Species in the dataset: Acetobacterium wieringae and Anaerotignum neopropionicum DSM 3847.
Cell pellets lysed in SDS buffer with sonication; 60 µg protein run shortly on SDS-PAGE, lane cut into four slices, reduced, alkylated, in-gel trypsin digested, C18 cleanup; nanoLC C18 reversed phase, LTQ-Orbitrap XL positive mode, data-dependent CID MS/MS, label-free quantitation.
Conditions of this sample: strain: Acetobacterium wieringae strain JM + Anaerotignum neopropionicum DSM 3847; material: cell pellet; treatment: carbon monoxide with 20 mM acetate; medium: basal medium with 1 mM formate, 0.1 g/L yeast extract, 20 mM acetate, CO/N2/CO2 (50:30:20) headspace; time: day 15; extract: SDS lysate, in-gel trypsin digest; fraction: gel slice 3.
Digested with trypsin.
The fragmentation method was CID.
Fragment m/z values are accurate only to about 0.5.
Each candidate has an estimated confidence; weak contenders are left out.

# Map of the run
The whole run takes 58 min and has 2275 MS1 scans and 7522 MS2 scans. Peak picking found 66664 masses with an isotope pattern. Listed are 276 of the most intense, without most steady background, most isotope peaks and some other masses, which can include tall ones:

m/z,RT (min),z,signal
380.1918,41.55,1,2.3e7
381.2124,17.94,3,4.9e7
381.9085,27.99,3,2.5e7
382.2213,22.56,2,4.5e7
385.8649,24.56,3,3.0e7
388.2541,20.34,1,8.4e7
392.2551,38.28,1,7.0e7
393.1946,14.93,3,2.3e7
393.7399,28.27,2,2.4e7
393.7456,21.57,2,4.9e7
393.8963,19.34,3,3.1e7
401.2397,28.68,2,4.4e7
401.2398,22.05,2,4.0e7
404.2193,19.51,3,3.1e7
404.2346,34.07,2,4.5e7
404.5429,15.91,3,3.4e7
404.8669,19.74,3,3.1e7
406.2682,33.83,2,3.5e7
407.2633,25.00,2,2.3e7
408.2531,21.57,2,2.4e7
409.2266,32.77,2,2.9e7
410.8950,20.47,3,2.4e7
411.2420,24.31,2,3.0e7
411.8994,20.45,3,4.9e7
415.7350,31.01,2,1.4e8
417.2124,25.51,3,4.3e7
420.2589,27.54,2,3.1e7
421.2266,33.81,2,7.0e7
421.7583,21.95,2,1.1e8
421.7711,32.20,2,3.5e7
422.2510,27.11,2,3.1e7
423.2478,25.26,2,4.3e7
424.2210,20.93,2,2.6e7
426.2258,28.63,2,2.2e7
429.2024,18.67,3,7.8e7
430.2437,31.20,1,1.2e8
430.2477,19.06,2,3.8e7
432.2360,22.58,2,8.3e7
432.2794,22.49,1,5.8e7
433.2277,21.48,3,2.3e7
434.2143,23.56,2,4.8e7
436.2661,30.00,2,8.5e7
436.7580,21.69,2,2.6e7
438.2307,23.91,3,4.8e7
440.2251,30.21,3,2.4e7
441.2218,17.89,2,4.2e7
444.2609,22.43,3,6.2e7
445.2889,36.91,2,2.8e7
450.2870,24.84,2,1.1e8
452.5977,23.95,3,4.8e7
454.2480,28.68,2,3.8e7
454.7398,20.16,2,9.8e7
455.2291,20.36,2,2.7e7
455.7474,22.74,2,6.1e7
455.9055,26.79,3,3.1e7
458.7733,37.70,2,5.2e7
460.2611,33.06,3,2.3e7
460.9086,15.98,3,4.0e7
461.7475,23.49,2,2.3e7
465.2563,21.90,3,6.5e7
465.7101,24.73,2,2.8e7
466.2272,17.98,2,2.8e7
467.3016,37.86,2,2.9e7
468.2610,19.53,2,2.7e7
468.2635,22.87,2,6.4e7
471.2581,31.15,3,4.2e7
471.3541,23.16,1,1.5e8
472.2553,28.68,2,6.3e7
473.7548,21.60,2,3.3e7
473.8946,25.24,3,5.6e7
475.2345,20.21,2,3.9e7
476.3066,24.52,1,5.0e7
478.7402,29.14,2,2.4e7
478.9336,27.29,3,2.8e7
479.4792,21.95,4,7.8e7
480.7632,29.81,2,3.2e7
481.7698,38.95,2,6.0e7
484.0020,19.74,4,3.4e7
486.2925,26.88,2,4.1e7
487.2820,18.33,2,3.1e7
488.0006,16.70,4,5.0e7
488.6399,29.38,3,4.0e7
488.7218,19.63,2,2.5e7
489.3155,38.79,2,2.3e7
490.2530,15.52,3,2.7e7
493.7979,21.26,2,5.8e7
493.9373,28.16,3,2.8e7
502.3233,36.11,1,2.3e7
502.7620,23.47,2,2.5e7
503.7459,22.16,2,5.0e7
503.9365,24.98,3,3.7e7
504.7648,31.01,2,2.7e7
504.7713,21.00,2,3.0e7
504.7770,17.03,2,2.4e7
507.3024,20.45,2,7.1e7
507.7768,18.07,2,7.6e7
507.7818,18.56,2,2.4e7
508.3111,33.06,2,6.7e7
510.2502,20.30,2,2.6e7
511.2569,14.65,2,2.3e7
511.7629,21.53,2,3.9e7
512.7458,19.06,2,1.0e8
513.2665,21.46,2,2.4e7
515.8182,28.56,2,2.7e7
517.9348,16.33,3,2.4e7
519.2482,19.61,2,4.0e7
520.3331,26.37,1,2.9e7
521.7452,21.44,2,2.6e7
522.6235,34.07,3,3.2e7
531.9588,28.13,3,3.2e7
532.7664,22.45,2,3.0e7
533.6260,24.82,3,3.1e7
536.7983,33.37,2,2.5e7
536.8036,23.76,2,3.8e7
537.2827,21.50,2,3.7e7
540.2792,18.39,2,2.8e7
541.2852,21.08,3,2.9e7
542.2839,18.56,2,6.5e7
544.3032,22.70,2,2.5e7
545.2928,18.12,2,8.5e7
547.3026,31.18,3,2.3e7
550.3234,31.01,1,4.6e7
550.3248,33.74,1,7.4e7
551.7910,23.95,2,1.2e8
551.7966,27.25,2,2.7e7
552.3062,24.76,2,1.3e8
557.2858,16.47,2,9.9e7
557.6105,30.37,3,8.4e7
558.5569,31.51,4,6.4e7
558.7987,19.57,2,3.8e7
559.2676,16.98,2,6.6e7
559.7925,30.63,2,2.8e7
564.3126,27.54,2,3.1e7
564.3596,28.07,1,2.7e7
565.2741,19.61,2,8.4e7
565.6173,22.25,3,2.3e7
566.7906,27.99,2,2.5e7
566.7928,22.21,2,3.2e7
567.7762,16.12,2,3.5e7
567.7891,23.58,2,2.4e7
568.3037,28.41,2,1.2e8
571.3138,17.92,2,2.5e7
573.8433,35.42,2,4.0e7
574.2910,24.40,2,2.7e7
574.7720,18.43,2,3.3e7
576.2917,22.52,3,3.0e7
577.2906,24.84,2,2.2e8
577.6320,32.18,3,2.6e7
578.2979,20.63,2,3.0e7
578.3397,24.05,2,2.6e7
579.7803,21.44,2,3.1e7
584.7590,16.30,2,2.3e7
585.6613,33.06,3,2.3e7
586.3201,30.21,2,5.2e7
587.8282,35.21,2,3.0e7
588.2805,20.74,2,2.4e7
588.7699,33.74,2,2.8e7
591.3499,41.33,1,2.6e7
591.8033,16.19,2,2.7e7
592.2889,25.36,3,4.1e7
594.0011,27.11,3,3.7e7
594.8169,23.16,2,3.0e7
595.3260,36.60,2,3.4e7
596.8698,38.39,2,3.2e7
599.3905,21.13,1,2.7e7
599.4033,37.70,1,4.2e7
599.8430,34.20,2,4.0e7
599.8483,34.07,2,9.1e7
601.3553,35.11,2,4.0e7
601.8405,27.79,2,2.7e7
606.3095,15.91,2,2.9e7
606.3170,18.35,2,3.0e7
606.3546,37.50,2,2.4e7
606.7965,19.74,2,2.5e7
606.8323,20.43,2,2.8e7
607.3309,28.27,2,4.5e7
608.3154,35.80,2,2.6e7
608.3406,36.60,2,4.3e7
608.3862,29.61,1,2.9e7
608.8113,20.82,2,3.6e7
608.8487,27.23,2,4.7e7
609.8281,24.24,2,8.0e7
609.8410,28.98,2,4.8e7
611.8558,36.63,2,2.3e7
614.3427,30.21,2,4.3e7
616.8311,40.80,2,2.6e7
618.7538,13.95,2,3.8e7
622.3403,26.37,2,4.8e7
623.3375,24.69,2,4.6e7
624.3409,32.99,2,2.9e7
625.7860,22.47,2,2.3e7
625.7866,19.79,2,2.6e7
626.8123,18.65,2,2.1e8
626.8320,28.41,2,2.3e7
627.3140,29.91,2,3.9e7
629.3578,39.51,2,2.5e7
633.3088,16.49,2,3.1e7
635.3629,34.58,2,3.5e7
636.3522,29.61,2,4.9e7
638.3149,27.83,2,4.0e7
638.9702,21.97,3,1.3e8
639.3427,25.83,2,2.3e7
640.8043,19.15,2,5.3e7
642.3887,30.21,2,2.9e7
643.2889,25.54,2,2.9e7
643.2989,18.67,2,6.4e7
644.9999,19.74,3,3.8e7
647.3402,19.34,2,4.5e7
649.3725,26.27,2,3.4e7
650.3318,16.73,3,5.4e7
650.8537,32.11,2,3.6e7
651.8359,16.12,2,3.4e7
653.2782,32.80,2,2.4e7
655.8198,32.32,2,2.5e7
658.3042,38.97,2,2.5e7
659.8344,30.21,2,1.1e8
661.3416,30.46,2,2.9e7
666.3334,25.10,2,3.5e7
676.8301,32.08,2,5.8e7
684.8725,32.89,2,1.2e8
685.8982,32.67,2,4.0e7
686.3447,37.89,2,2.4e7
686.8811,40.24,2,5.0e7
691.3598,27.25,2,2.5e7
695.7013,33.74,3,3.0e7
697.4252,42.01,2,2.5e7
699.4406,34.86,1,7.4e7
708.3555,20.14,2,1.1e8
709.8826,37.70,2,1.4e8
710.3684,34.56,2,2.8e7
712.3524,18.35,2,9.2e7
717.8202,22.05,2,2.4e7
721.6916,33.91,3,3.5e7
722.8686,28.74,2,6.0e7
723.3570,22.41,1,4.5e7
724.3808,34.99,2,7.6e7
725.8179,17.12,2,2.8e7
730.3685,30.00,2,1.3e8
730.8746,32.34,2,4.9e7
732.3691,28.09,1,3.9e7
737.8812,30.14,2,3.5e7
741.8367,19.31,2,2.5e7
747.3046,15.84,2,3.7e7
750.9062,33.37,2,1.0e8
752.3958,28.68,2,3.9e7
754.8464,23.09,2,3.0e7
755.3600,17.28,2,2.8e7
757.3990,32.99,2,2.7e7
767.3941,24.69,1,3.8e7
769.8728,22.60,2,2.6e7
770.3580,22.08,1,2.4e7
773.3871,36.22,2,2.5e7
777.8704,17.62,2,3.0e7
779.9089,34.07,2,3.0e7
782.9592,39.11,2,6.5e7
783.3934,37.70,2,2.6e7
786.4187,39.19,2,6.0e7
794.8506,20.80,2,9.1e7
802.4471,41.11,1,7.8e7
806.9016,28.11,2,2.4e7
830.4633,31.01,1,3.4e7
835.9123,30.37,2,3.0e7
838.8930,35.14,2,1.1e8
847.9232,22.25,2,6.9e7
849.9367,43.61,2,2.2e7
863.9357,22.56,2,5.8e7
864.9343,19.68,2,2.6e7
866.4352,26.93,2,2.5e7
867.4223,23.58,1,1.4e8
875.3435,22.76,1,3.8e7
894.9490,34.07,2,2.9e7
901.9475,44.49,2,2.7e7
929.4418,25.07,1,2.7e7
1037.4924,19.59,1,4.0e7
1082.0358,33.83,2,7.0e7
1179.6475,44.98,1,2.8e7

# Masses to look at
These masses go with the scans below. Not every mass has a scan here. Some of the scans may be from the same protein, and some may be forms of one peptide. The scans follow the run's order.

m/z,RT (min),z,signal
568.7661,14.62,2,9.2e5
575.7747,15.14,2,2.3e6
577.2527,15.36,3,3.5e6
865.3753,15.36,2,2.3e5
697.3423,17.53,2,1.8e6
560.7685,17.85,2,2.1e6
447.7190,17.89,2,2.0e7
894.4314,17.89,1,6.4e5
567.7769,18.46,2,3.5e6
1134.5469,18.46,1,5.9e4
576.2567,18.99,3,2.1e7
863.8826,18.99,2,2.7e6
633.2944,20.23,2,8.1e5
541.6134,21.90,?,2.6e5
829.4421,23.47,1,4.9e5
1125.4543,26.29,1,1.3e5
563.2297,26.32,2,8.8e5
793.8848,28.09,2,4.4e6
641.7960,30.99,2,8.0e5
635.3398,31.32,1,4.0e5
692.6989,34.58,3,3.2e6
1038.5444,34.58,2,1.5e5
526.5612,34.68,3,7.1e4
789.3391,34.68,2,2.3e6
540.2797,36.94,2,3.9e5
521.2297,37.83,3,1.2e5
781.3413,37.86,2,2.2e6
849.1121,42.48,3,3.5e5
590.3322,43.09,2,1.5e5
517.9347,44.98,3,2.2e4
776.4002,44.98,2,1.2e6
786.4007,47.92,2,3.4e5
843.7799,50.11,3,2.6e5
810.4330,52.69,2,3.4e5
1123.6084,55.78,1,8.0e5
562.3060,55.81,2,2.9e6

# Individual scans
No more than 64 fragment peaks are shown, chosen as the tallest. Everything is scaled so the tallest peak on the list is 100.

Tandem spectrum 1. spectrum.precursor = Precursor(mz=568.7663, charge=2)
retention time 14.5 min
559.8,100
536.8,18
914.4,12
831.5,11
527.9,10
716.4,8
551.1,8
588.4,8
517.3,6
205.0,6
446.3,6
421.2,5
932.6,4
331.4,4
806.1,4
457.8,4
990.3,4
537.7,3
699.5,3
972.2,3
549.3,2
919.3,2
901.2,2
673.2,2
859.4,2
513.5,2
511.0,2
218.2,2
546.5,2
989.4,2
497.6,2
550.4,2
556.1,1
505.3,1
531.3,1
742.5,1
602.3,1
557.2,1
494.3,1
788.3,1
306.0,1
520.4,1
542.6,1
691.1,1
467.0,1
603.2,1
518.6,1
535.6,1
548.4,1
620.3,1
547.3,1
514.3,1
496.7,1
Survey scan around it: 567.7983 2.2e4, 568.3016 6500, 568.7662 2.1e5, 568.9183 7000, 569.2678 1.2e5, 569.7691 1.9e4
Peak labels: 205.0 is b2, 331.4 is y3, 421.2 is b4, 446.3 is y4, 457.8 is y9-H2O^2, 517.3 is y5, 549.3 is b5, 559.8 is precursor-H2O^2, 588.4 is y6, 673.2 is b7-H2O, 699.5 is y7-NH3, 716.4 is y7, 831.5 is y8, 901.2 is b9-H2O, 914.4 is y9-H2O, 919.3 is b9, 932.6 is y9, 990.3 is b10
Ranking:
1. M(ox)GTDQAADLAK (confidence 99%)
Source protein: Heme-binding protein (ACWI_25670, A0A1F2PFQ7, Acetobacterium wieringae)

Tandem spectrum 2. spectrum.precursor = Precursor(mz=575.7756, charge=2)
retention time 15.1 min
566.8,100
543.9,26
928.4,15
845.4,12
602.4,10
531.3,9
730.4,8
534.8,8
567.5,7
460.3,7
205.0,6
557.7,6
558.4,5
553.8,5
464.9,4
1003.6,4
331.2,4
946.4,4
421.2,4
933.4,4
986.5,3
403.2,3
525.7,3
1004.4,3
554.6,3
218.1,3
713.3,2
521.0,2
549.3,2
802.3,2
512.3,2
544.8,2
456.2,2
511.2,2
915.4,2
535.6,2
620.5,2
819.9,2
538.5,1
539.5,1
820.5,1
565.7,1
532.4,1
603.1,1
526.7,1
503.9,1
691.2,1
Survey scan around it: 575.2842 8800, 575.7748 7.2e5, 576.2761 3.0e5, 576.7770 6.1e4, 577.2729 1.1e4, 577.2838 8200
Peak labels: 205.0 is b2, 218.1 is y2, 331.2 is y3, 403.2 is b4-H2O, 421.2 is b4, 460.3 is y4, 531.3 is y5, 532.4 is y5 M+1, 549.3 is b5, 566.8 is precursor-H2O^2, 602.4 is y6, 691.2 is b7, 713.3 is y7-NH3, 730.4 is y7, 802.3 is b8-H2O, 845.4 is y8, 915.4 is b9-H2O, 928.4 is y9-H2O, 933.4 is b9, 946.4 is y9, 1003.6 is y10
Ranking:
1. M(ox)GTDQAAELAK (confidence 99%)
Source protein: a variant or close relative of Heme-binding protein (ACWI_25670, A0A1F2PFQ7, Acetobacterium wieringae)

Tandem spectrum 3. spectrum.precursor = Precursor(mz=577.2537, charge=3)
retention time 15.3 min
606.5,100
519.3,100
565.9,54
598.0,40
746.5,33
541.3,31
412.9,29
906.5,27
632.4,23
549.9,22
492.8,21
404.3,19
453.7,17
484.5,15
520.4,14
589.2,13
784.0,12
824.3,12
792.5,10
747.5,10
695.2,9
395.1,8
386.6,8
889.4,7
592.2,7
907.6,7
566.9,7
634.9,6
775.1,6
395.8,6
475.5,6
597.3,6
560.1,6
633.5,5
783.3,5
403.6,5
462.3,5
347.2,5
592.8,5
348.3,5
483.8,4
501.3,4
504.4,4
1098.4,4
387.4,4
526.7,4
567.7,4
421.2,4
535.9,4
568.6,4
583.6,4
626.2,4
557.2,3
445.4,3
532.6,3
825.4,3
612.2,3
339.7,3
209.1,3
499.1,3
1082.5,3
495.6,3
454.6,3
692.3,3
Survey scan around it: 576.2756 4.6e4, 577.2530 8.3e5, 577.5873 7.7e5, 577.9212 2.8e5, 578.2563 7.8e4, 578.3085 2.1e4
Peak labels: 209.1 is b2, 347.2 is y3, 412.9 is b7^2, 453.7 is y8^2, 462.3 is y4, 492.8 is b8^2, 501.3 is y5-H2O, 519.3 is y5, 520.4 is y5 M+1, 549.9 is b9^2, 606.5 is b10^2, 632.4 is y6, 633.5 is y6 M+1, 634.9 is b11^2, 692.3 is b12^2, 695.2 is b6, 746.5 is y7, 747.5 is y7 M+1, 792.5 is b14^2, 824.3 is b7, 825.4 is b7 M+1, 889.4 is y8-NH3, 906.5 is y8, 907.6 is y8 M+1, 1098.4 is b9
Ranking:
1. AHDEQNEC(cam)NIGDTVK (confidence 99%)
Source protein: Small ribosomal subunit protein uS17 (rpsQ, A0A1F2PMA3, Acetobacterium wieringae)

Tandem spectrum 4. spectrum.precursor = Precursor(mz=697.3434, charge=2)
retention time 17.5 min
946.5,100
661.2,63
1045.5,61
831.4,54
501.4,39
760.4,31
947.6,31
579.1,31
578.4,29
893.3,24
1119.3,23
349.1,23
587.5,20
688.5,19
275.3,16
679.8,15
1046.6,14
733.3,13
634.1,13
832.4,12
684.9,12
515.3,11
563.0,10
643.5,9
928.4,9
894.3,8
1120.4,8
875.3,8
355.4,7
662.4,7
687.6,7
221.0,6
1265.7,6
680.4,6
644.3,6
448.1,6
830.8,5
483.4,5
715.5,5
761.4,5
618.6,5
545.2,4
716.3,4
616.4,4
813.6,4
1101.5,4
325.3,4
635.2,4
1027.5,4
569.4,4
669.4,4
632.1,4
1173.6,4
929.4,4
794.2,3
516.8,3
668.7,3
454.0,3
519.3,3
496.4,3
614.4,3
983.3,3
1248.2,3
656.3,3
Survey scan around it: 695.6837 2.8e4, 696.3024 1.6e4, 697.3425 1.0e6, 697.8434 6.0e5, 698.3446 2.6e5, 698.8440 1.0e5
Peak labels: 221.0 is b2, 275.3 is y2, 349.1 is b3, 448.1 is b4, 501.4 is y4, 545.2 is b5-H2O, 563.0 is b5, 578.4 is y10-H2O^2, 587.5 is y10^2, 634.1 is b6, 635.2 is b6 M+1, 661.2 is y5, 662.4 is y5 M+1, 668.7 is y11^2, 688.5 is precursor-H2O^2, 733.3 is b7, 760.4 is y6, 761.4 is y6 M+1, 831.4 is y7, 832.4 is y7 M+1, 875.3 is b8-H2O, 893.3 is b8, 894.3 is b8 M+1, 928.4 is y8-H2O, 946.5 is y8, 947.6 is y8 M+1, 1027.5 is y9-H2O, 1045.5 is y9, 1046.6 is y9 M+1, 1101.5 is b10-H2O, 1119.3 is b10, 1120.4 is b10 M+1, 1173.6 is y10
Ranking:
1. GYQVDAVC(cam)PEKK (confidence 99%)
Source protein: Putative cysteine protease YraA (yraA, A0A136WDE8, Anaerotignum neopropionicum)

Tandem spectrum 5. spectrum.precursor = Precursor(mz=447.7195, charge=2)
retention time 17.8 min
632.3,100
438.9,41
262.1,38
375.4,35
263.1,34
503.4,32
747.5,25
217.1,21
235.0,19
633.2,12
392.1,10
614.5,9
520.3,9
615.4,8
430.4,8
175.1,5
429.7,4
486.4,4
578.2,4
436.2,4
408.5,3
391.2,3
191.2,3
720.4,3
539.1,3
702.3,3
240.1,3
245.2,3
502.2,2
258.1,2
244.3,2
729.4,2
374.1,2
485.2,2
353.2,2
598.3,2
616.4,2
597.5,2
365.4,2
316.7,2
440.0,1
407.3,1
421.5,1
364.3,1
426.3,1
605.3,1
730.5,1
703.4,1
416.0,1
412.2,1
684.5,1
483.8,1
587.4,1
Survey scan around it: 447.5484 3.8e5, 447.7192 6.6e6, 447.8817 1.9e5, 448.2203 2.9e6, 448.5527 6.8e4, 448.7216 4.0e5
Peak labels: 175.1 is y1, 235.0 is a2, 262.1 is y2, 374.1 is b3-H2O, 375.4 is y3, 392.1 is b3, 438.9 is precursor-H2O^2, 502.2 is b4-H2O, 503.4 is y4, 520.3 is b4, 632.3 is y5, 702.3 is b6-H2O, 703.4 is b6-H2O M+1, 720.4 is b6, 729.4 is y6-H2O, 730.5 is y6-H2O M+1, 747.5 is y6
Ranking:
1. FDEQLSR (confidence 99%)
Source protein: Carboxymuconolactone decarboxylase family protein (CLNEO_23990, A0A136WCK6, Anaerotignum neopropionicum)

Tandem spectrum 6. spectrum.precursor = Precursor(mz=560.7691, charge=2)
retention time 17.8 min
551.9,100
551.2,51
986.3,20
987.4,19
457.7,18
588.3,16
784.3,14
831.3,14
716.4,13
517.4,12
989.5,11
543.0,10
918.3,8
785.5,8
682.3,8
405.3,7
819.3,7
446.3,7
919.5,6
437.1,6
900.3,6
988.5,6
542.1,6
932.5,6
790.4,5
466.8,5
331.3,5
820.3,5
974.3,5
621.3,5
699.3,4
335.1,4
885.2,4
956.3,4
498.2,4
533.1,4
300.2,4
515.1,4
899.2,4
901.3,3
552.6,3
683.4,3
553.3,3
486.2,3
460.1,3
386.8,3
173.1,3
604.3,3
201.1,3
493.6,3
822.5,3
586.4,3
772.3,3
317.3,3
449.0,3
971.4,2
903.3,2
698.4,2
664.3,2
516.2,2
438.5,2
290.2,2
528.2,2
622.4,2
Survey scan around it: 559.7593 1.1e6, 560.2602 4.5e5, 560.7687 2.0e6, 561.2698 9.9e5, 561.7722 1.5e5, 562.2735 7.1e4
Against scan 1, the neutral mass is about 15.99 Da lighter. Recurring here: that scan's y3, y4, y5, y6, y7, y8 and y9. Moved by the same mass: that scan's b4 to 405.3, b9 to 903.3.
Peak labels: 290.2 is b3, 331.3 is y3, 405.3 is b4, 446.3 is y4, 457.7 is y9-H2O^2, 517.4 is y5, 551.9 is precursor-H2O^2, 588.3 is y6, 604.3 is b6, 698.4 is y7-H2O, 699.3 is y7-NH3, 716.4 is y7, 772.3 is b8-H2O, 790.4 is b8, 831.3 is y8, 903.3 is b9, 932.5 is y9, 989.5 is y10
Ranking:
1. MGTDQAADLAK (confidence 99%)
Source protein: Heme-binding protein (ACWI_25670, A0A1F2PFQ7, Acetobacterium wieringae)

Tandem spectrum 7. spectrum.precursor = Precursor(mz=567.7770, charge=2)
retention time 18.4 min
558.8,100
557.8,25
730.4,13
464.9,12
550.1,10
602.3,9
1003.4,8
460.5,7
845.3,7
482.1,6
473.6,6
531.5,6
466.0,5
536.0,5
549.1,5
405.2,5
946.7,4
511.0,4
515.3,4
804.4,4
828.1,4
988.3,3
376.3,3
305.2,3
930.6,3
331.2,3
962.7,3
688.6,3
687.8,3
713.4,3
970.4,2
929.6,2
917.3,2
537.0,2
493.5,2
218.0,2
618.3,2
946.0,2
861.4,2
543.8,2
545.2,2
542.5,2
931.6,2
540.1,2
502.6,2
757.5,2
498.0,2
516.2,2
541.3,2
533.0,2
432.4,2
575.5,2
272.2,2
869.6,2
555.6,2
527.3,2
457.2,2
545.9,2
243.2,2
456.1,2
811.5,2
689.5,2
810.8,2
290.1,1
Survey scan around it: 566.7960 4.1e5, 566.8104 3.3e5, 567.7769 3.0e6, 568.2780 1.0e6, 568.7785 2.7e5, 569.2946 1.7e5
Relative to scan 2, the neutral mass is about 16.00 Da lighter. Shared peaks include that scan's y2, y3, y5, y6, y7, y8, y9 and y10. Moved by the same mass: that scan's b4 to 405.2, b9 to 917.3.
Peak labels: 218.0 is y2, 331.2 is y3, 405.2 is b4, 464.9 is y9-H2O^2, 515.3 is b5-H2O, 531.5 is y5, 558.8 is precursor-H2O^2, 602.3 is y6, 713.4 is y7-NH3, 730.4 is y7, 804.4 is b8, 845.3 is y8, 917.3 is b9, 946.7 is y9, 970.4 is b10-H2O, 988.3 is b10, 1003.4 is y10
Ranking:
1. MGTDQAAELAK (confidence 99%)
Source protein: a variant or close relative of Heme-binding protein (ACWI_25670, A0A1F2PFQ7, Acetobacterium wieringae)

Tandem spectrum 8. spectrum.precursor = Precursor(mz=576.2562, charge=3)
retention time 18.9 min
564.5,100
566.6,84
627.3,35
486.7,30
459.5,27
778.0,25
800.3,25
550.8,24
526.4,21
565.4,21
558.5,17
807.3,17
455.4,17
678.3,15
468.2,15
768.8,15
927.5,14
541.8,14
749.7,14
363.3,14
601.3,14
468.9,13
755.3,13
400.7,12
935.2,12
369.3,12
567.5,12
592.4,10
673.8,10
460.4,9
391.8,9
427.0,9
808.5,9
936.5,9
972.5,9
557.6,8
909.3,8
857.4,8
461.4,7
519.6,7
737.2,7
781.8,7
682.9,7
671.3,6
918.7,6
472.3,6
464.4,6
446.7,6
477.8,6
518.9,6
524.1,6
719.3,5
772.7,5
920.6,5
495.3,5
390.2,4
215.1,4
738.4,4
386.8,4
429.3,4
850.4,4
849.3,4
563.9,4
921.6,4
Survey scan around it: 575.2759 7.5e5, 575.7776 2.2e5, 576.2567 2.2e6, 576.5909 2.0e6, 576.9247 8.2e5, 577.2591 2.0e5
Peak labels: 363.3 is y3, 391.8 is b7-H2O^2, 400.7 is b7^2, 429.3 is b8^2, 455.4 is y8-H2O^2, 464.4 is y8^2, 486.7 is b9^2, 524.1 is b5, 526.4 is y4, 541.8 is b10-H2O^2, 550.8 is b10^2, 592.4 is b11-H2O^2, 601.3 is b11^2, 627.3 is y5, 671.3 is b6, 673.8 is b12-H2O^2, 682.9 is b12^2, 755.3 is y6, 778.0 is y13^2, 800.3 is b7, 857.4 is b8, 927.5 is y8, 972.5 is b9
Ranking:
1. TAVHDFEGDQTYSEK (confidence 99%)
Source protein: Putative cysteine protease YraA (yraA, A0A136WDE8, Anaerotignum neopropionicum)

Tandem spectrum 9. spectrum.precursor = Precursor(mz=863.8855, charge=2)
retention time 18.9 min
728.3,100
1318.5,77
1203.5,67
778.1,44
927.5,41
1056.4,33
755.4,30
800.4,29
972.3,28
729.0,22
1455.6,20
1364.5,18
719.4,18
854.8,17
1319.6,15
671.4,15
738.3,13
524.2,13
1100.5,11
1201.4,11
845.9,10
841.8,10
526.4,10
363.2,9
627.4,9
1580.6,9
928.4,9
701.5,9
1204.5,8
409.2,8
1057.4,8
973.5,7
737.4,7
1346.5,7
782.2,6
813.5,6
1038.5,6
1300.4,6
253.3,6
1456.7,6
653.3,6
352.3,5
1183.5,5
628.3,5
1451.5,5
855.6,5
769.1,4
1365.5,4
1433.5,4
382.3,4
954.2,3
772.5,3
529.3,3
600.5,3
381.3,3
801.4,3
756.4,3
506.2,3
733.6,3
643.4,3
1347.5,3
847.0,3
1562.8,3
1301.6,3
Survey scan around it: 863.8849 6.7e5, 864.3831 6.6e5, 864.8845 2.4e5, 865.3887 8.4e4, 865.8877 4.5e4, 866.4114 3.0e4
The same neutral mass as scan 8, at another charge and at about the same time. The peaks in common include that scan's b7, b9, y3, y4, y5, y6, y8 and y13^2.
Peak labels: 363.2 is y3, 381.3 is a4, 409.2 is b4, 506.2 is b5-H2O, 524.2 is b5, 526.4 is y4, 627.4 is y5, 628.3 is y5 M+1, 643.4 is a6, 653.3 is b6-H2O, 671.4 is b6, 719.4 is y12-H2O^2, 728.3 is y12^2, 737.4 is y6-H2O, 738.3 is y6-NH3, 755.4 is y6, 756.4 is y6 M+1, 772.5 is a7, 778.1 is y13^2, 800.4 is b7, 801.4 is b7 M+1, 813.5 is y14^2, 854.8 is precursor-H2O^2, 927.5 is y8, 928.4 is y8 M+1, 972.3 is b9, 1038.5 is y9-H2O, 1056.4 is y9, 1057.4 is y9 M+1, 1100.5 is b10, 1183.5 is b11-H2O, 1201.4 is b11, 1203.5 is y10, 1204.5 is y10 M+1, 1300.4 is y11-H2O, 1318.5 is y11, 1319.6 is y11 M+1, 1346.5 is b12-H2O, 1364.5 is b12, 1365.5 is b12 M+1, 1433.5 is b13-H2O, 1451.5 is b13, 1455.6 is y12, 1456.7 is y12 M+1, 1562.8 is b14-H2O, 1580.6 is b14
Ranking:
1. TAVHDFEGDQTYSEK (confidence 99%)
Source protein: Putative cysteine protease YraA (yraA, A0A136WDE8, Anaerotignum neopropionicum)

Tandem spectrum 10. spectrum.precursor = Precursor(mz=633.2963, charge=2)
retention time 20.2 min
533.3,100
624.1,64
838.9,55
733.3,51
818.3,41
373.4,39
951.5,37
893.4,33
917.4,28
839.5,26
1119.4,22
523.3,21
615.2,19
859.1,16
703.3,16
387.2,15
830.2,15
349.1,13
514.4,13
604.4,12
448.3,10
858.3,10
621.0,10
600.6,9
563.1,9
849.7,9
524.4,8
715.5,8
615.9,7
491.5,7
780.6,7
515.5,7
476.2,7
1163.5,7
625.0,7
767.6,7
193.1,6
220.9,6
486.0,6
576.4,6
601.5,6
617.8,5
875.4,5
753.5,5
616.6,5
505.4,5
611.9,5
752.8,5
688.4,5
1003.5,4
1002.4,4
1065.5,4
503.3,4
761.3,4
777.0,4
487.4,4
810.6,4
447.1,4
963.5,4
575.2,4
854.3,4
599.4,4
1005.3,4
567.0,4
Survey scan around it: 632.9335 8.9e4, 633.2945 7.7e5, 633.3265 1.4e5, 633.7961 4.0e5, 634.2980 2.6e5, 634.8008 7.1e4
Against scan 4, this peptide measures about 128.09 Da lighter. Recurring here: scan 4's b2, b3, b4, b5, b7, b8 and b10. Moved by the same mass: scan 4's y4 to 373.4 (y3 here), y5 to 533.3 (y4 here), y7 to 703.3 (y6 here), y8 to 818.3 (y7 here), y9 to 917.4 (y8 here).
Peak labels: 193.1 is a2, 220.9 is b2, 349.1 is b3, 373.4 is y3, 448.3 is b4, 514.4 is y9-H2O^2, 523.3 is y9^2, 533.3 is y4, 563.1 is b5, 615.2 is y5-NH3, 624.1 is precursor-H2O^2, 703.3 is y6, 715.5 is b7-H2O, 733.3 is b7, 818.3 is y7, 875.4 is b8-H2O, 893.4 is b8, 917.4 is y8, 1119.4 is b10
Ranking:
1. GYQVDAVC(cam)PEK (confidence 99%)
Source protein: Putative cysteine protease YraA (yraA, A0A136WDE8, Anaerotignum neopropionicum)

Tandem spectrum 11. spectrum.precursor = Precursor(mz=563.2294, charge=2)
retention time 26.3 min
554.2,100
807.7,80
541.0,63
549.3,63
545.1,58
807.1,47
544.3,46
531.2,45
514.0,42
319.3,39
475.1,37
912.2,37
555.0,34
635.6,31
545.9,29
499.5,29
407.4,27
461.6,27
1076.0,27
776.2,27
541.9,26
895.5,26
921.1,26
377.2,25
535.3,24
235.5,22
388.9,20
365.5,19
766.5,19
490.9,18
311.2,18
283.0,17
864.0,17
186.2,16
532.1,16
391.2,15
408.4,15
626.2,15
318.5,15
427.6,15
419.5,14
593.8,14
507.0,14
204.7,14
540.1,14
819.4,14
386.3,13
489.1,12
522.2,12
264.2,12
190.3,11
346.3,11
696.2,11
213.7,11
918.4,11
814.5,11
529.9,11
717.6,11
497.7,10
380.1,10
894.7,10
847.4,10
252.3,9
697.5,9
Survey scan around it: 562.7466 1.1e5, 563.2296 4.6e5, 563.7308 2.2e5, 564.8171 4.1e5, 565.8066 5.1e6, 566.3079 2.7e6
Peak labels: 186.2 is a2, 311.2 is b3-H2O, 319.3 is y2, 549.3 is y4, 554.2 is precursor-H2O^2, 696.2 is y5, 807.1 is b7, 912.2 is y7, 921.1 is b8
Ranking:
1. NVDTM(ox)TENW (confidence 95%)
Source protein: Carboxymuconolactone decarboxylase family protein (CLNEO_23990, A0A136WCK6, Anaerotignum neopropionicum)

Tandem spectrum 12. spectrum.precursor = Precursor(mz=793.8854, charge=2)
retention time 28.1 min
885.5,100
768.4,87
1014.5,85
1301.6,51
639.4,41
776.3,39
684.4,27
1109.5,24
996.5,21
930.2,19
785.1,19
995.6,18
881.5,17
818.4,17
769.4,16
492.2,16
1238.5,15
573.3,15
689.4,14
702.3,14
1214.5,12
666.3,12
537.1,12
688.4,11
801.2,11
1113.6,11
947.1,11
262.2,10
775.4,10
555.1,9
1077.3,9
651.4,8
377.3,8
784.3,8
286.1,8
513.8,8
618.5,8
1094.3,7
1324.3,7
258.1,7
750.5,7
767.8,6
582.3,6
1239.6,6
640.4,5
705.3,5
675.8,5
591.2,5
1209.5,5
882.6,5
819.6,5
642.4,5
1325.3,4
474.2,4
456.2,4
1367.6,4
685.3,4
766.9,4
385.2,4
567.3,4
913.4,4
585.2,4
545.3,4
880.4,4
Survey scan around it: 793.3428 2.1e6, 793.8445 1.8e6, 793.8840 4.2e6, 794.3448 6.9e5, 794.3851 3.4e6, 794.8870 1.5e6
Peak labels: 258.1 is a2, 286.1 is b2, 456.2 is b4-H2O, 474.2 is b4, 545.3 is a5, 555.1 is b5-H2O, 573.3 is b5, 651.4 is y12^2, 684.4 is b6-H2O, 685.3 is b6-H2O M+1, 689.4 is y6, 702.3 is b6, 785.1 is precursor-H2O^2, 880.4 is b8-H2O, 885.5 is y8, 996.5 is y9-H2O, 1014.5 is y9, 1113.6 is y10, 1214.5 is y11, 1301.6 is y12
Ranking:
1. WVSTVEPVANQGHY (confidence 99%)
Source protein: Carboxymuconolactone decarboxylase family protein (CLNEO_23990, A0A136WCK6, Anaerotignum neopropionicum)

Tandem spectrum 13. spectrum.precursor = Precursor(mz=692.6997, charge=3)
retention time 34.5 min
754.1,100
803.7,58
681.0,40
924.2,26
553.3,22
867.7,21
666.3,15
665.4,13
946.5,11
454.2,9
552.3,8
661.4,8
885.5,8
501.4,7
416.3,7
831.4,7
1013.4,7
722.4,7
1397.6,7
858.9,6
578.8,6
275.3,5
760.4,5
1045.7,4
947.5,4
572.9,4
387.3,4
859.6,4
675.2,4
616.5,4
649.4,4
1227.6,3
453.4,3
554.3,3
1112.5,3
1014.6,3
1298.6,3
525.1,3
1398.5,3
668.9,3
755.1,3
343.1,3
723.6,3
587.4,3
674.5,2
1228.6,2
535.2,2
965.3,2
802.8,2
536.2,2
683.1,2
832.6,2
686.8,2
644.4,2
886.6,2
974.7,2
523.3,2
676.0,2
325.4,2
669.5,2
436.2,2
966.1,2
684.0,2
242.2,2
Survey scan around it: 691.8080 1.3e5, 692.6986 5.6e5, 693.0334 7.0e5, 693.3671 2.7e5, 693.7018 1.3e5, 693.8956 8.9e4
Against scan 4, the neutral mass is about 682.41 Da heavier. Shared peaks include that scan's y4, y5, y6, y7, y8, y9, y10^2 and y11^2.
Peak labels: 275.3 is y2, 343.1 is b3, 387.3 is y3-NH3, 454.2 is b4-NH3, 501.4 is y4, 523.3 is y9^2, 552.3 is b5-H2O, 553.3 is b5-NH3, 554.3 is b5-NH3 M+1, 587.4 is y10^2, 661.4 is y5, 665.4 is b6-H2O, 666.3 is b6-NH3, 668.9 is y11^2, 754.1 is y13^2, 760.4 is y6, 803.7 is y14^2, 831.4 is y7, 867.7 is y15^2, 885.5 is b8-H2O, 924.2 is y16^2, 946.5 is y8, 947.5 is y8 M+1, 974.7 is y17^2, 1045.7 is y9
Ranking:
1. QTLQVLGYQVDAVC(cam)PEKK (confidence 99%)
Source protein: Putative cysteine protease YraA (yraA, A0A136WDE8, Anaerotignum neopropionicum)

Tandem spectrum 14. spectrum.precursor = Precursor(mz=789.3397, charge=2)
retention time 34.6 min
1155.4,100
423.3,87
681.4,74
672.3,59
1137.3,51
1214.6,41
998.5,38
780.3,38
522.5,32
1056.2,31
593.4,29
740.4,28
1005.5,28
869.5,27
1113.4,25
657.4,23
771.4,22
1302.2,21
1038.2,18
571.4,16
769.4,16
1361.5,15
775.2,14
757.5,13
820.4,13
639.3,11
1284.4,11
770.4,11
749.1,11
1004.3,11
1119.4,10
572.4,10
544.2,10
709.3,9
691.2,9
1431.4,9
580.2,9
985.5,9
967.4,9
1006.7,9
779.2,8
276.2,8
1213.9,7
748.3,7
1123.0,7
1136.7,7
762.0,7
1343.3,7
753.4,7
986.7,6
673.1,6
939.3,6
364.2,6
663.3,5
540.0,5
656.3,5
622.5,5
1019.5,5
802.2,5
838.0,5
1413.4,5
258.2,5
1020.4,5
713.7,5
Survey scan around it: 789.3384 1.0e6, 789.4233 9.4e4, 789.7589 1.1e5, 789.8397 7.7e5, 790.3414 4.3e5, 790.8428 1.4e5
Peak labels: 258.2 is y2-H2O, 276.2 is y2, 364.2 is b3, 423.3 is y3, 522.5 is y4, 580.2 is b5, 593.4 is y5, 672.3 is y11-H2O^2, 681.4 is y11^2, 691.2 is b6-H2O, 709.3 is b6, 740.4 is y6, 780.3 is precursor-H2O^2, 869.5 is y7, 967.4 is b8-H2O, 985.5 is b8, 998.5 is y8, 1038.2 is b9-H2O, 1056.2 is b9, 1113.4 is y9, 1137.3 is b10-H2O, 1155.4 is b10, 1214.6 is y10, 1284.4 is b11-H2O, 1361.5 is y11, 1413.4 is b12-H2O, 1431.4 is b12
Ranking:
1. SEM(ox)TDEEFAVFEK (confidence 99%)
Source protein: Carboxymuconolactone decarboxylase family protein (CLNEO_23990, A0A136WCK6, Anaerotignum neopropionicum)

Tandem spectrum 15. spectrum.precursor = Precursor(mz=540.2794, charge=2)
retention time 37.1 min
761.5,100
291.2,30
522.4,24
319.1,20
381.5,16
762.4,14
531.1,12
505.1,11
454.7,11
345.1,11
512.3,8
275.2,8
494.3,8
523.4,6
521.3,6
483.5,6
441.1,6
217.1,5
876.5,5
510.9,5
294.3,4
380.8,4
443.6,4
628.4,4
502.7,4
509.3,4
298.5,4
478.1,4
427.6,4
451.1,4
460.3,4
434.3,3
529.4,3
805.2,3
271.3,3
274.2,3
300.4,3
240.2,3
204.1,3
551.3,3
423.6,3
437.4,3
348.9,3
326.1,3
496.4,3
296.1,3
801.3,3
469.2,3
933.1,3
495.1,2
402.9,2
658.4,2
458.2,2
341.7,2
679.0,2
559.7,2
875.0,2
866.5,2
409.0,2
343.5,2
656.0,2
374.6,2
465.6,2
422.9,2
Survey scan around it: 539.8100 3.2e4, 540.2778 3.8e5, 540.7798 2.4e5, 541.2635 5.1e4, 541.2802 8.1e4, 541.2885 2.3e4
Peak labels: 204.1 is y2, 275.2 is y3, 291.2 is a4, 319.1 is b4, 381.5 is y7^2, 454.7 is y8^2, 529.4 is b6, 531.1 is precursor-H2O^2, 551.3 is y5, 658.4 is b7-H2O, 761.5 is y7, 762.4 is y7 M+1, 876.5 is b9
Ranking:
1. GGGFPIFEAGK (confidence 99%)
Source protein: Heme-binding protein (ACWI_25670, A0A1F2PFQ7, Acetobacterium wieringae)

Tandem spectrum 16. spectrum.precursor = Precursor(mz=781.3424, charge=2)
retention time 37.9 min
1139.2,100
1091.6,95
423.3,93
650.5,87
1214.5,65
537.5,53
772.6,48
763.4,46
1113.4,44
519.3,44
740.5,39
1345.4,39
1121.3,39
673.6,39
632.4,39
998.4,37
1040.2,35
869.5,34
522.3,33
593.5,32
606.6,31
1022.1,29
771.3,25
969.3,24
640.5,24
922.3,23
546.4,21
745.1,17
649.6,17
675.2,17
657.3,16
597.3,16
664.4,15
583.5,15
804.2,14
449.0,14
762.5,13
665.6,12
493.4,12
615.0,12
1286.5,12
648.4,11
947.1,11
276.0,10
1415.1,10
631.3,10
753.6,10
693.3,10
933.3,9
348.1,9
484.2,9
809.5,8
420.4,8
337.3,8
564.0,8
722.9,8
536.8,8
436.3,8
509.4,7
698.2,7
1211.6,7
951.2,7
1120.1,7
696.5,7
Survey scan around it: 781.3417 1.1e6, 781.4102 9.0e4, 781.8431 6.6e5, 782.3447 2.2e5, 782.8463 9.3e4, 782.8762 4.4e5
Against scan 14, the neutral mass is about 15.99 Da lighter. The peaks in common include that scan's y3, y4, y5, y6, y7, y8, y9 and y10. Moved by the same mass: scan 14's b3 to 348.1, b5 to 564.0, b6 to 693.3, b8 to 969.3, b9 to 1040.2.
Peak labels: 276.0 is y2, 348.1 is b3, 423.3 is y3, 449.0 is b4, 522.3 is y4, 564.0 is b5, 593.5 is y5, 664.4 is y11-H2O^2, 673.6 is y11^2, 675.2 is b6-H2O, 693.3 is b6, 740.5 is y6, 772.6 is precursor-H2O^2, 804.2 is b7-H2O, 869.5 is y7, 951.2 is b8-H2O, 969.3 is b8, 998.4 is y8, 1040.2 is b9, 1113.4 is y9, 1139.2 is b10, 1214.5 is y10, 1286.5 is b11, 1345.4 is y11
Ranking:
1. SEMTDEEFAVFEK (confidence 99%)
Source protein: Carboxymuconolactone decarboxylase family protein (CLNEO_23990, A0A136WCK6, Anaerotignum neopropionicum)

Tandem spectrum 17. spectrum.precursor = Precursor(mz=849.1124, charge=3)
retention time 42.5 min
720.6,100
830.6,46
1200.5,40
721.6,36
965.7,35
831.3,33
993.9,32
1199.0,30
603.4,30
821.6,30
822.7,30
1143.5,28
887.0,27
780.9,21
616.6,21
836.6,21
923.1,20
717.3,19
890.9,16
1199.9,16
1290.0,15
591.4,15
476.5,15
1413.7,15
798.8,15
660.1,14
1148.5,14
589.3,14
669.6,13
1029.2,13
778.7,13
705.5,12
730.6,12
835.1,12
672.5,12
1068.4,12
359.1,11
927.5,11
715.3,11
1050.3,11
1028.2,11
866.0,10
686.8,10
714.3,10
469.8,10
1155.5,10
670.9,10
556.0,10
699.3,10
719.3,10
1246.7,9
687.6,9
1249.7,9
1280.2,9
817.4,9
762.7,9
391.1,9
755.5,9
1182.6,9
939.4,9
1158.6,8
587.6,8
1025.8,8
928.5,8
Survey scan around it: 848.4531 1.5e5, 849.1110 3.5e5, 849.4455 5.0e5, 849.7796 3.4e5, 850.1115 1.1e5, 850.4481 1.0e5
Peak labels: 616.6 is y6, 730.6 is b16^2 or y14-H2O^2, 780.9 is b17^2, 821.6 is b18-H2O^2, 830.6 is b18^2, 866.0 is b19^2, 965.7 is b21^2, 993.9 is b22^2, 1143.5 is b25^2, 1200.5 is b26^2
Ranking:
1. IIGGIGVSGGSVAEDM(ox)TVAQAGLDALK (confidence 30%)
2. IIGGIGVSGGSVAEDM(ox)TVAQAGLDAIK (confidence 30%)
Mass alone cannot separate the I and L versions.
Source protein: Heme-binding protein (ACWI_25670, A0A1F2PFQ7, Acetobacterium wieringae), if the peptide is right

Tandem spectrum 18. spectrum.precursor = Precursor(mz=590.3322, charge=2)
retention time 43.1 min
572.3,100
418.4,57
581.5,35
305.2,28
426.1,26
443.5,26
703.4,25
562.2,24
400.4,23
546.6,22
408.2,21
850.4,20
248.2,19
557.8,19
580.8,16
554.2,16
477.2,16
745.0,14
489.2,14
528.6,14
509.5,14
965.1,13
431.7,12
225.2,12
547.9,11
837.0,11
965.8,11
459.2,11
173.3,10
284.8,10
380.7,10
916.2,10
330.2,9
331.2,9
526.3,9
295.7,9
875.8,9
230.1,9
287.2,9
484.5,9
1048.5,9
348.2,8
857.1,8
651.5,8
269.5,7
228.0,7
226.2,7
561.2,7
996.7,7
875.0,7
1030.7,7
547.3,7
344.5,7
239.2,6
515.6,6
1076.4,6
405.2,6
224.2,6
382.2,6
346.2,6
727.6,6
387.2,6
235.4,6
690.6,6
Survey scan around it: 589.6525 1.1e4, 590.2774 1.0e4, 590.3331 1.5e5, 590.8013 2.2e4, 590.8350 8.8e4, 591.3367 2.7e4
Peak labels: 230.1 is y2-H2O, 248.2 is y2, 295.7 is y6^2, 305.2 is y3, 330.2 is b3, 418.4 is y4, 459.2 is b4-H2O, 477.2 is b4, 489.2 is y5, 572.3 is b5-H2O, 581.5 is precursor-H2O^2, 703.4 is y7, 850.4 is y8, 1048.5 is y10-H2O
Ranking:
1. LTDFLTALGTK (confidence 99%)
Source protein: Flagellar hook-associated protein FlgL (CLNEO_25950, A0A136WCM0, Anaerotignum neopropionicum)

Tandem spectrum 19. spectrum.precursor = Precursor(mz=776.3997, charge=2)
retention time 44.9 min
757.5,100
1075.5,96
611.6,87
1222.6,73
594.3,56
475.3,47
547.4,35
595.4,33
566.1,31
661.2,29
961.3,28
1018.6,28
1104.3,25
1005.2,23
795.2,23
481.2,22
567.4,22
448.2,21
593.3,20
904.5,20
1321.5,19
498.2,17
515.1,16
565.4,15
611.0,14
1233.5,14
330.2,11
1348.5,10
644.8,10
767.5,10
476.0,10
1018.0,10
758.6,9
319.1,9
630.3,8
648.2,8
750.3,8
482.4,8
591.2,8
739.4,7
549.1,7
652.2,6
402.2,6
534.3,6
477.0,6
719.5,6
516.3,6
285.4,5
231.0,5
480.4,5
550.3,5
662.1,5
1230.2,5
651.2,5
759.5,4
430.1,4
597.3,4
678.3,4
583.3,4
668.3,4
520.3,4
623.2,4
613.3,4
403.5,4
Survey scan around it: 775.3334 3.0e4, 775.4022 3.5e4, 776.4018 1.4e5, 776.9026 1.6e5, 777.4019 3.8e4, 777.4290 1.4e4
Peak labels: 231.0 is b2, 319.1 is y3, 330.2 is b3, 430.1 is y4-H2O, 448.2 is y4, 481.2 is y9^2, 534.3 is b5, 547.4 is y5, 591.2 is b6, 611.6 is y12^2, 630.3 is b7-H2O, 648.2 is b7, 661.2 is y13^2, 739.4 is y7-H2O, 757.5 is y7, 758.6 is y7 M+1, 767.5 is precursor-H2O^2, 795.2 is b8, 904.5 is y8, 961.3 is y9, 1018.6 is y10, 1075.5 is y11, 1222.6 is y12, 1233.5 is b12, 1321.5 is y13, 1348.5 is b13
Ranking:
1. MVVFGGGFPIVEDGK (confidence 99%)
Source protein: a variant or close relative of Heme-binding protein (ACWI_25670, A0A1F2PFQ7, Acetobacterium wieringae)

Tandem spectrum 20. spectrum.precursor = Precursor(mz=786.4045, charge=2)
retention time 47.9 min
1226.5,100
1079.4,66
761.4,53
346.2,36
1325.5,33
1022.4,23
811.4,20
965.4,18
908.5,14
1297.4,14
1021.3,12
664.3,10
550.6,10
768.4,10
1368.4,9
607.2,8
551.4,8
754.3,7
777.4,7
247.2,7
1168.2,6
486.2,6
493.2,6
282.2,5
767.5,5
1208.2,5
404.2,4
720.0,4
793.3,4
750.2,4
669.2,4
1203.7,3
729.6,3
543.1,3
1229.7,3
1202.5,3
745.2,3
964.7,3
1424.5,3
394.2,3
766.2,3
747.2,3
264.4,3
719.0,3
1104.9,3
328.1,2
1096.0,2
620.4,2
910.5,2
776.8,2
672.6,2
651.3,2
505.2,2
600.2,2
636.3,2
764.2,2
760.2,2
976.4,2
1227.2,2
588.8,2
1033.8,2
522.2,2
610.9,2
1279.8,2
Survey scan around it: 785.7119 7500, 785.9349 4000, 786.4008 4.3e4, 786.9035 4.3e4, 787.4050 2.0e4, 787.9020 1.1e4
Relative to scan 15, this peptide measures about 492.25 Da heavier. Recurring here: scan 15's y7. Shifted by that mass: scan 15's b4 to 811.4 (b8 here), b6 to 1021.3 (b10 here), b9 to 1368.4 (b13 here).
Peak labels: 247.2 is b2, 328.1 is b3-H2O, 346.2 is b3, 404.2 is y4, 493.2 is b4, 522.2 is a5, 607.2 is b6, 636.3 is a7, 664.3 is y6 or b7, 761.4 is y7, 777.4 is precursor-H2O^2, 793.3 is b8-H2O, 811.4 is b8, 908.5 is y8 or b9, 965.4 is y9, 1021.3 is b10, 1022.4 is y10, 1079.4 is y11, 1226.5 is y12, 1297.4 is b12, 1325.5 is y13, 1368.4 is b13
Ranking:
1. M(ox)VVFGGGFPIFEAGK (confidence 99%)
Source protein: Heme-binding protein (ACWI_25670, A0A1F2PFQ7, Acetobacterium wieringae)

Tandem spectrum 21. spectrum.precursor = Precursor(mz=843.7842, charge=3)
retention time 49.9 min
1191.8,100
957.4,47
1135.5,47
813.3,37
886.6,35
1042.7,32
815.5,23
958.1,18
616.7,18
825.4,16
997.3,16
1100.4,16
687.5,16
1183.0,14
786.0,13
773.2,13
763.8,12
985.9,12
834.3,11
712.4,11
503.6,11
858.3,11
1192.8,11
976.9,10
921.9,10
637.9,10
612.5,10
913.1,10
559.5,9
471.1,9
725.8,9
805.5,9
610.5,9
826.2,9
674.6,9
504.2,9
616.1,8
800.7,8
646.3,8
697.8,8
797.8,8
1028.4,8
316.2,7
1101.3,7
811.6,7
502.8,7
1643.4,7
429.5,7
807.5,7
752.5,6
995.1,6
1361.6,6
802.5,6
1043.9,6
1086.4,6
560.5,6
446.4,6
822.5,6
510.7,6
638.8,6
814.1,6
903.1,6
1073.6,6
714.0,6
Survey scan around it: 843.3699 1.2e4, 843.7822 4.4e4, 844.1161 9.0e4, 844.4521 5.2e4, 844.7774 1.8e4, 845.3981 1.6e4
Peak labels: 429.5 is y4-NH3, 446.4 is y4, 559.5 is y5, 610.5 is b7, 687.5 is y7, 697.8 is b8, 773.2 is b17^2, 807.5 is y16-H2O^2, 811.6 is b10, 813.3 is b18-H2O^2, 815.5 is y8, 822.5 is b18^2, 858.3 is b19^2, 886.6 is y9, 913.1 is b20-H2O^2, 921.9 is b20^2, 957.4 is b21^2, 985.9 is y10 or b22^2, 1042.7 is b23^2, 1100.4 is b24^2, 1135.5 is b25^2, 1191.8 is b26^2
Ranking:
1. IIGGIGVSGGSVAEDMTVAQAGLDALK (confidence 45%)
2. IIGGIGVSGGSVAEDMTVAQAGLDAIK (confidence 45%)
Mass alone cannot separate the I and L versions.
Source protein: Heme-binding protein (ACWI_25670, A0A1F2PFQ7, Acetobacterium wieringae)

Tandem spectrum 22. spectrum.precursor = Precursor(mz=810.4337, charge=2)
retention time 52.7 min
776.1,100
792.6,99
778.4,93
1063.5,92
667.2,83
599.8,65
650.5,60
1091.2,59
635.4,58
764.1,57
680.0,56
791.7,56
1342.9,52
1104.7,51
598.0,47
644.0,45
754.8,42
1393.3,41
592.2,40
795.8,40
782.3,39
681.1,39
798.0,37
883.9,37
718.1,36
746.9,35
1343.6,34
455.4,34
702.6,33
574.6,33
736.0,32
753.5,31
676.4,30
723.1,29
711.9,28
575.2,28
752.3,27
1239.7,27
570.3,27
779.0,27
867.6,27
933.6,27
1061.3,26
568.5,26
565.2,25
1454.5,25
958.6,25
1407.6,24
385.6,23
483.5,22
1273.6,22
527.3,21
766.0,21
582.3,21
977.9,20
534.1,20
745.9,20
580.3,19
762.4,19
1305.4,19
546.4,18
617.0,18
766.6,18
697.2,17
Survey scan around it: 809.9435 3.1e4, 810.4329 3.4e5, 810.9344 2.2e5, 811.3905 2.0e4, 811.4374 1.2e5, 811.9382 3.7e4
Peak labels: no assignments
Ranking: no confident match

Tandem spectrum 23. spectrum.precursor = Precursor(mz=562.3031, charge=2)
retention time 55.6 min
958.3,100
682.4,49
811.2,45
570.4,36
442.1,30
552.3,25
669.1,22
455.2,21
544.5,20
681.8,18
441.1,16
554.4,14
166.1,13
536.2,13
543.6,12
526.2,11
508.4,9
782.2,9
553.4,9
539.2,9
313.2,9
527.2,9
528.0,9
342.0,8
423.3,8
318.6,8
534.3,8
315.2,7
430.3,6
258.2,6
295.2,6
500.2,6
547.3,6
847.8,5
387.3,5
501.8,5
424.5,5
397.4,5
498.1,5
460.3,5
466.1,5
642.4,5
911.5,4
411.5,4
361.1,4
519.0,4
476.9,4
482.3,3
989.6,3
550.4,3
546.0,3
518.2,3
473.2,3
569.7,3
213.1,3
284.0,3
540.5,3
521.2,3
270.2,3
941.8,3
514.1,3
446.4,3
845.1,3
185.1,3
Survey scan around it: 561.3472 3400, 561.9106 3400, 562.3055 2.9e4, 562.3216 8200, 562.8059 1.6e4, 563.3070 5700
Peak labels: 166.1 is y1, 185.1 is a2, 213.1 is b2, 313.2 is y2, 342.0 is b3, 442.1 is y3, 455.2 is b4, 526.2 is a5, 536.2 is b5-H2O, 554.4 is b5, 570.4 is y4, 669.1 is y5, 682.4 is b6, 782.2 is y6, 811.2 is b7, 958.3 is b8
Ranking:
1. VIEIVQEFF (confidence 99%)
Source protein: Putative cysteine protease YraA (yraA, A0A136WDE8, Anaerotignum neopropionicum)

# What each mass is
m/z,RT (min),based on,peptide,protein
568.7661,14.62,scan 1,M(ox)GTDQAADLAK,Heme-binding protein (A0A1F2PFQ7)
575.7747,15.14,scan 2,M(ox)GTDQAAELAK,a variant or close relative of Heme-binding protein (A0A1F2PFQ7)
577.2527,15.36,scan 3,AHDEQNEC(cam)NIGDTVK,rpsQ
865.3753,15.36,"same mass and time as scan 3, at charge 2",AHDEQNEC(cam)NIGDTVK,rpsQ
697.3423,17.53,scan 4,GYQVDAVC(cam)PEKK,yraA
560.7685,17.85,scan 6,MGTDQAADLAK,Heme-binding protein (A0A1F2PFQ7)
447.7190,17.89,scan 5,FDEQLSR,Carboxymuconolactone decarboxylase family protein (A0A136WCK6)
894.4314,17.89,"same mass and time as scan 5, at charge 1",FDEQLSR,Carboxymuconolactone decarboxylase family protein (A0A136WCK6)
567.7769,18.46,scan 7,MGTDQAAELAK,a variant or close relative of Heme-binding protein (A0A1F2PFQ7)
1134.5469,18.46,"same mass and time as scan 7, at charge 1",MGTDQAAELAK,a variant or close relative of Heme-binding protein (A0A1F2PFQ7)
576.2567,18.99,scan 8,TAVHDFEGDQTYSEK,yraA
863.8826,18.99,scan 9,TAVHDFEGDQTYSEK,yraA
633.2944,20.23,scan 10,GYQVDAVC(cam)PEK,yraA
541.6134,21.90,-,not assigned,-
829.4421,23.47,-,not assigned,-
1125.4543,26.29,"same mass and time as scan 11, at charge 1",NVDTM(ox)TENW,Carboxymuconolactone decarboxylase family protein (A0A136WCK6)
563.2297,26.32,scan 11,NVDTM(ox)TENW,Carboxymuconolactone decarboxylase family protein (A0A136WCK6)
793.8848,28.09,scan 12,WVSTVEPVANQGHY,Carboxymuconolactone decarboxylase family protein (A0A136WCK6)
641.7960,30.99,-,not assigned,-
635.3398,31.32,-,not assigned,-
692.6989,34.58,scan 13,QTLQVLGYQVDAVC(cam)PEKK,yraA
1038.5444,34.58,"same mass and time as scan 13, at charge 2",QTLQVLGYQVDAVC(cam)PEKK,yraA
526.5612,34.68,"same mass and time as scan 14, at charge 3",SEM(ox)TDEEFAVFEK,Carboxymuconolactone decarboxylase family protein (A0A136WCK6)
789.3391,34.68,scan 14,SEM(ox)TDEEFAVFEK,Carboxymuconolactone decarboxylase family protein (A0A136WCK6)
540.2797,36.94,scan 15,GGGFPIFEAGK,Heme-binding protein (A0A1F2PFQ7)
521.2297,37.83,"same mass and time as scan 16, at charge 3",SEMTDEEFAVFEK,Carboxymuconolactone decarboxylase family protein (A0A136WCK6)
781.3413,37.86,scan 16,SEMTDEEFAVFEK,Carboxymuconolactone decarboxylase family protein (A0A136WCK6)
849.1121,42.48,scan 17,IIGGIGVSGGSVAEDM(ox)TVAQAGLDALK (only a guess),"Heme-binding protein (A0A1F2PFQ7), if the peptide is right"
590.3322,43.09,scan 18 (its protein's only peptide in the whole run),LTDFLTALGTK,Flagellar hook-associated protein FlgL (A0A136WCM0) (rests on one peptide)
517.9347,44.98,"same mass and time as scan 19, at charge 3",MVVFGGGFPIVEDGK,a variant or close relative of Heme-binding protein (A0A1F2PFQ7)
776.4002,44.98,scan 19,MVVFGGGFPIVEDGK,a variant or close relative of Heme-binding protein (A0A1F2PFQ7)
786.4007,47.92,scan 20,M(ox)VVFGGGFPIFEAGK,Heme-binding protein (A0A1F2PFQ7)
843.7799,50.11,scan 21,IIGGIGVSGGSVAEDMTVAQAGLDALK (I or L uncertain),Heme-binding protein (A0A1F2PFQ7)
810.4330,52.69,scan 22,not assigned,-
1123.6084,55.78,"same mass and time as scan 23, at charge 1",VIEIVQEFF,yraA
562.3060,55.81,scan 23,VIEIVQEFF,yraA

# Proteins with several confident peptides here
- Scans 1, 2, 6, 7, 15, 19, 20 and 21: 6 peptides of Heme-binding protein (ACWI_25670, A0A1F2PFQ7, Acetobacterium wieringae) or of its close relatives. Scan 17 may belong here too.
- Scans 4, 8, 9, 10, 13 and 23: 5 peptides of Putative cysteine protease YraA (yraA, A0A136WDE8, Anaerotignum neopropionicum). These scans cover residues 23-40, 47-61 and 100-108 of its 192 residues.
- Scans 5, 11, 12, 14 and 16: 4 peptides of Carboxymuconolactone decarboxylase family protein (CLNEO_23990, A0A136WCK6, Anaerotignum neopropionicum). These scans cover residues 5-11, 18-39 and 179-192 of its 199 residues.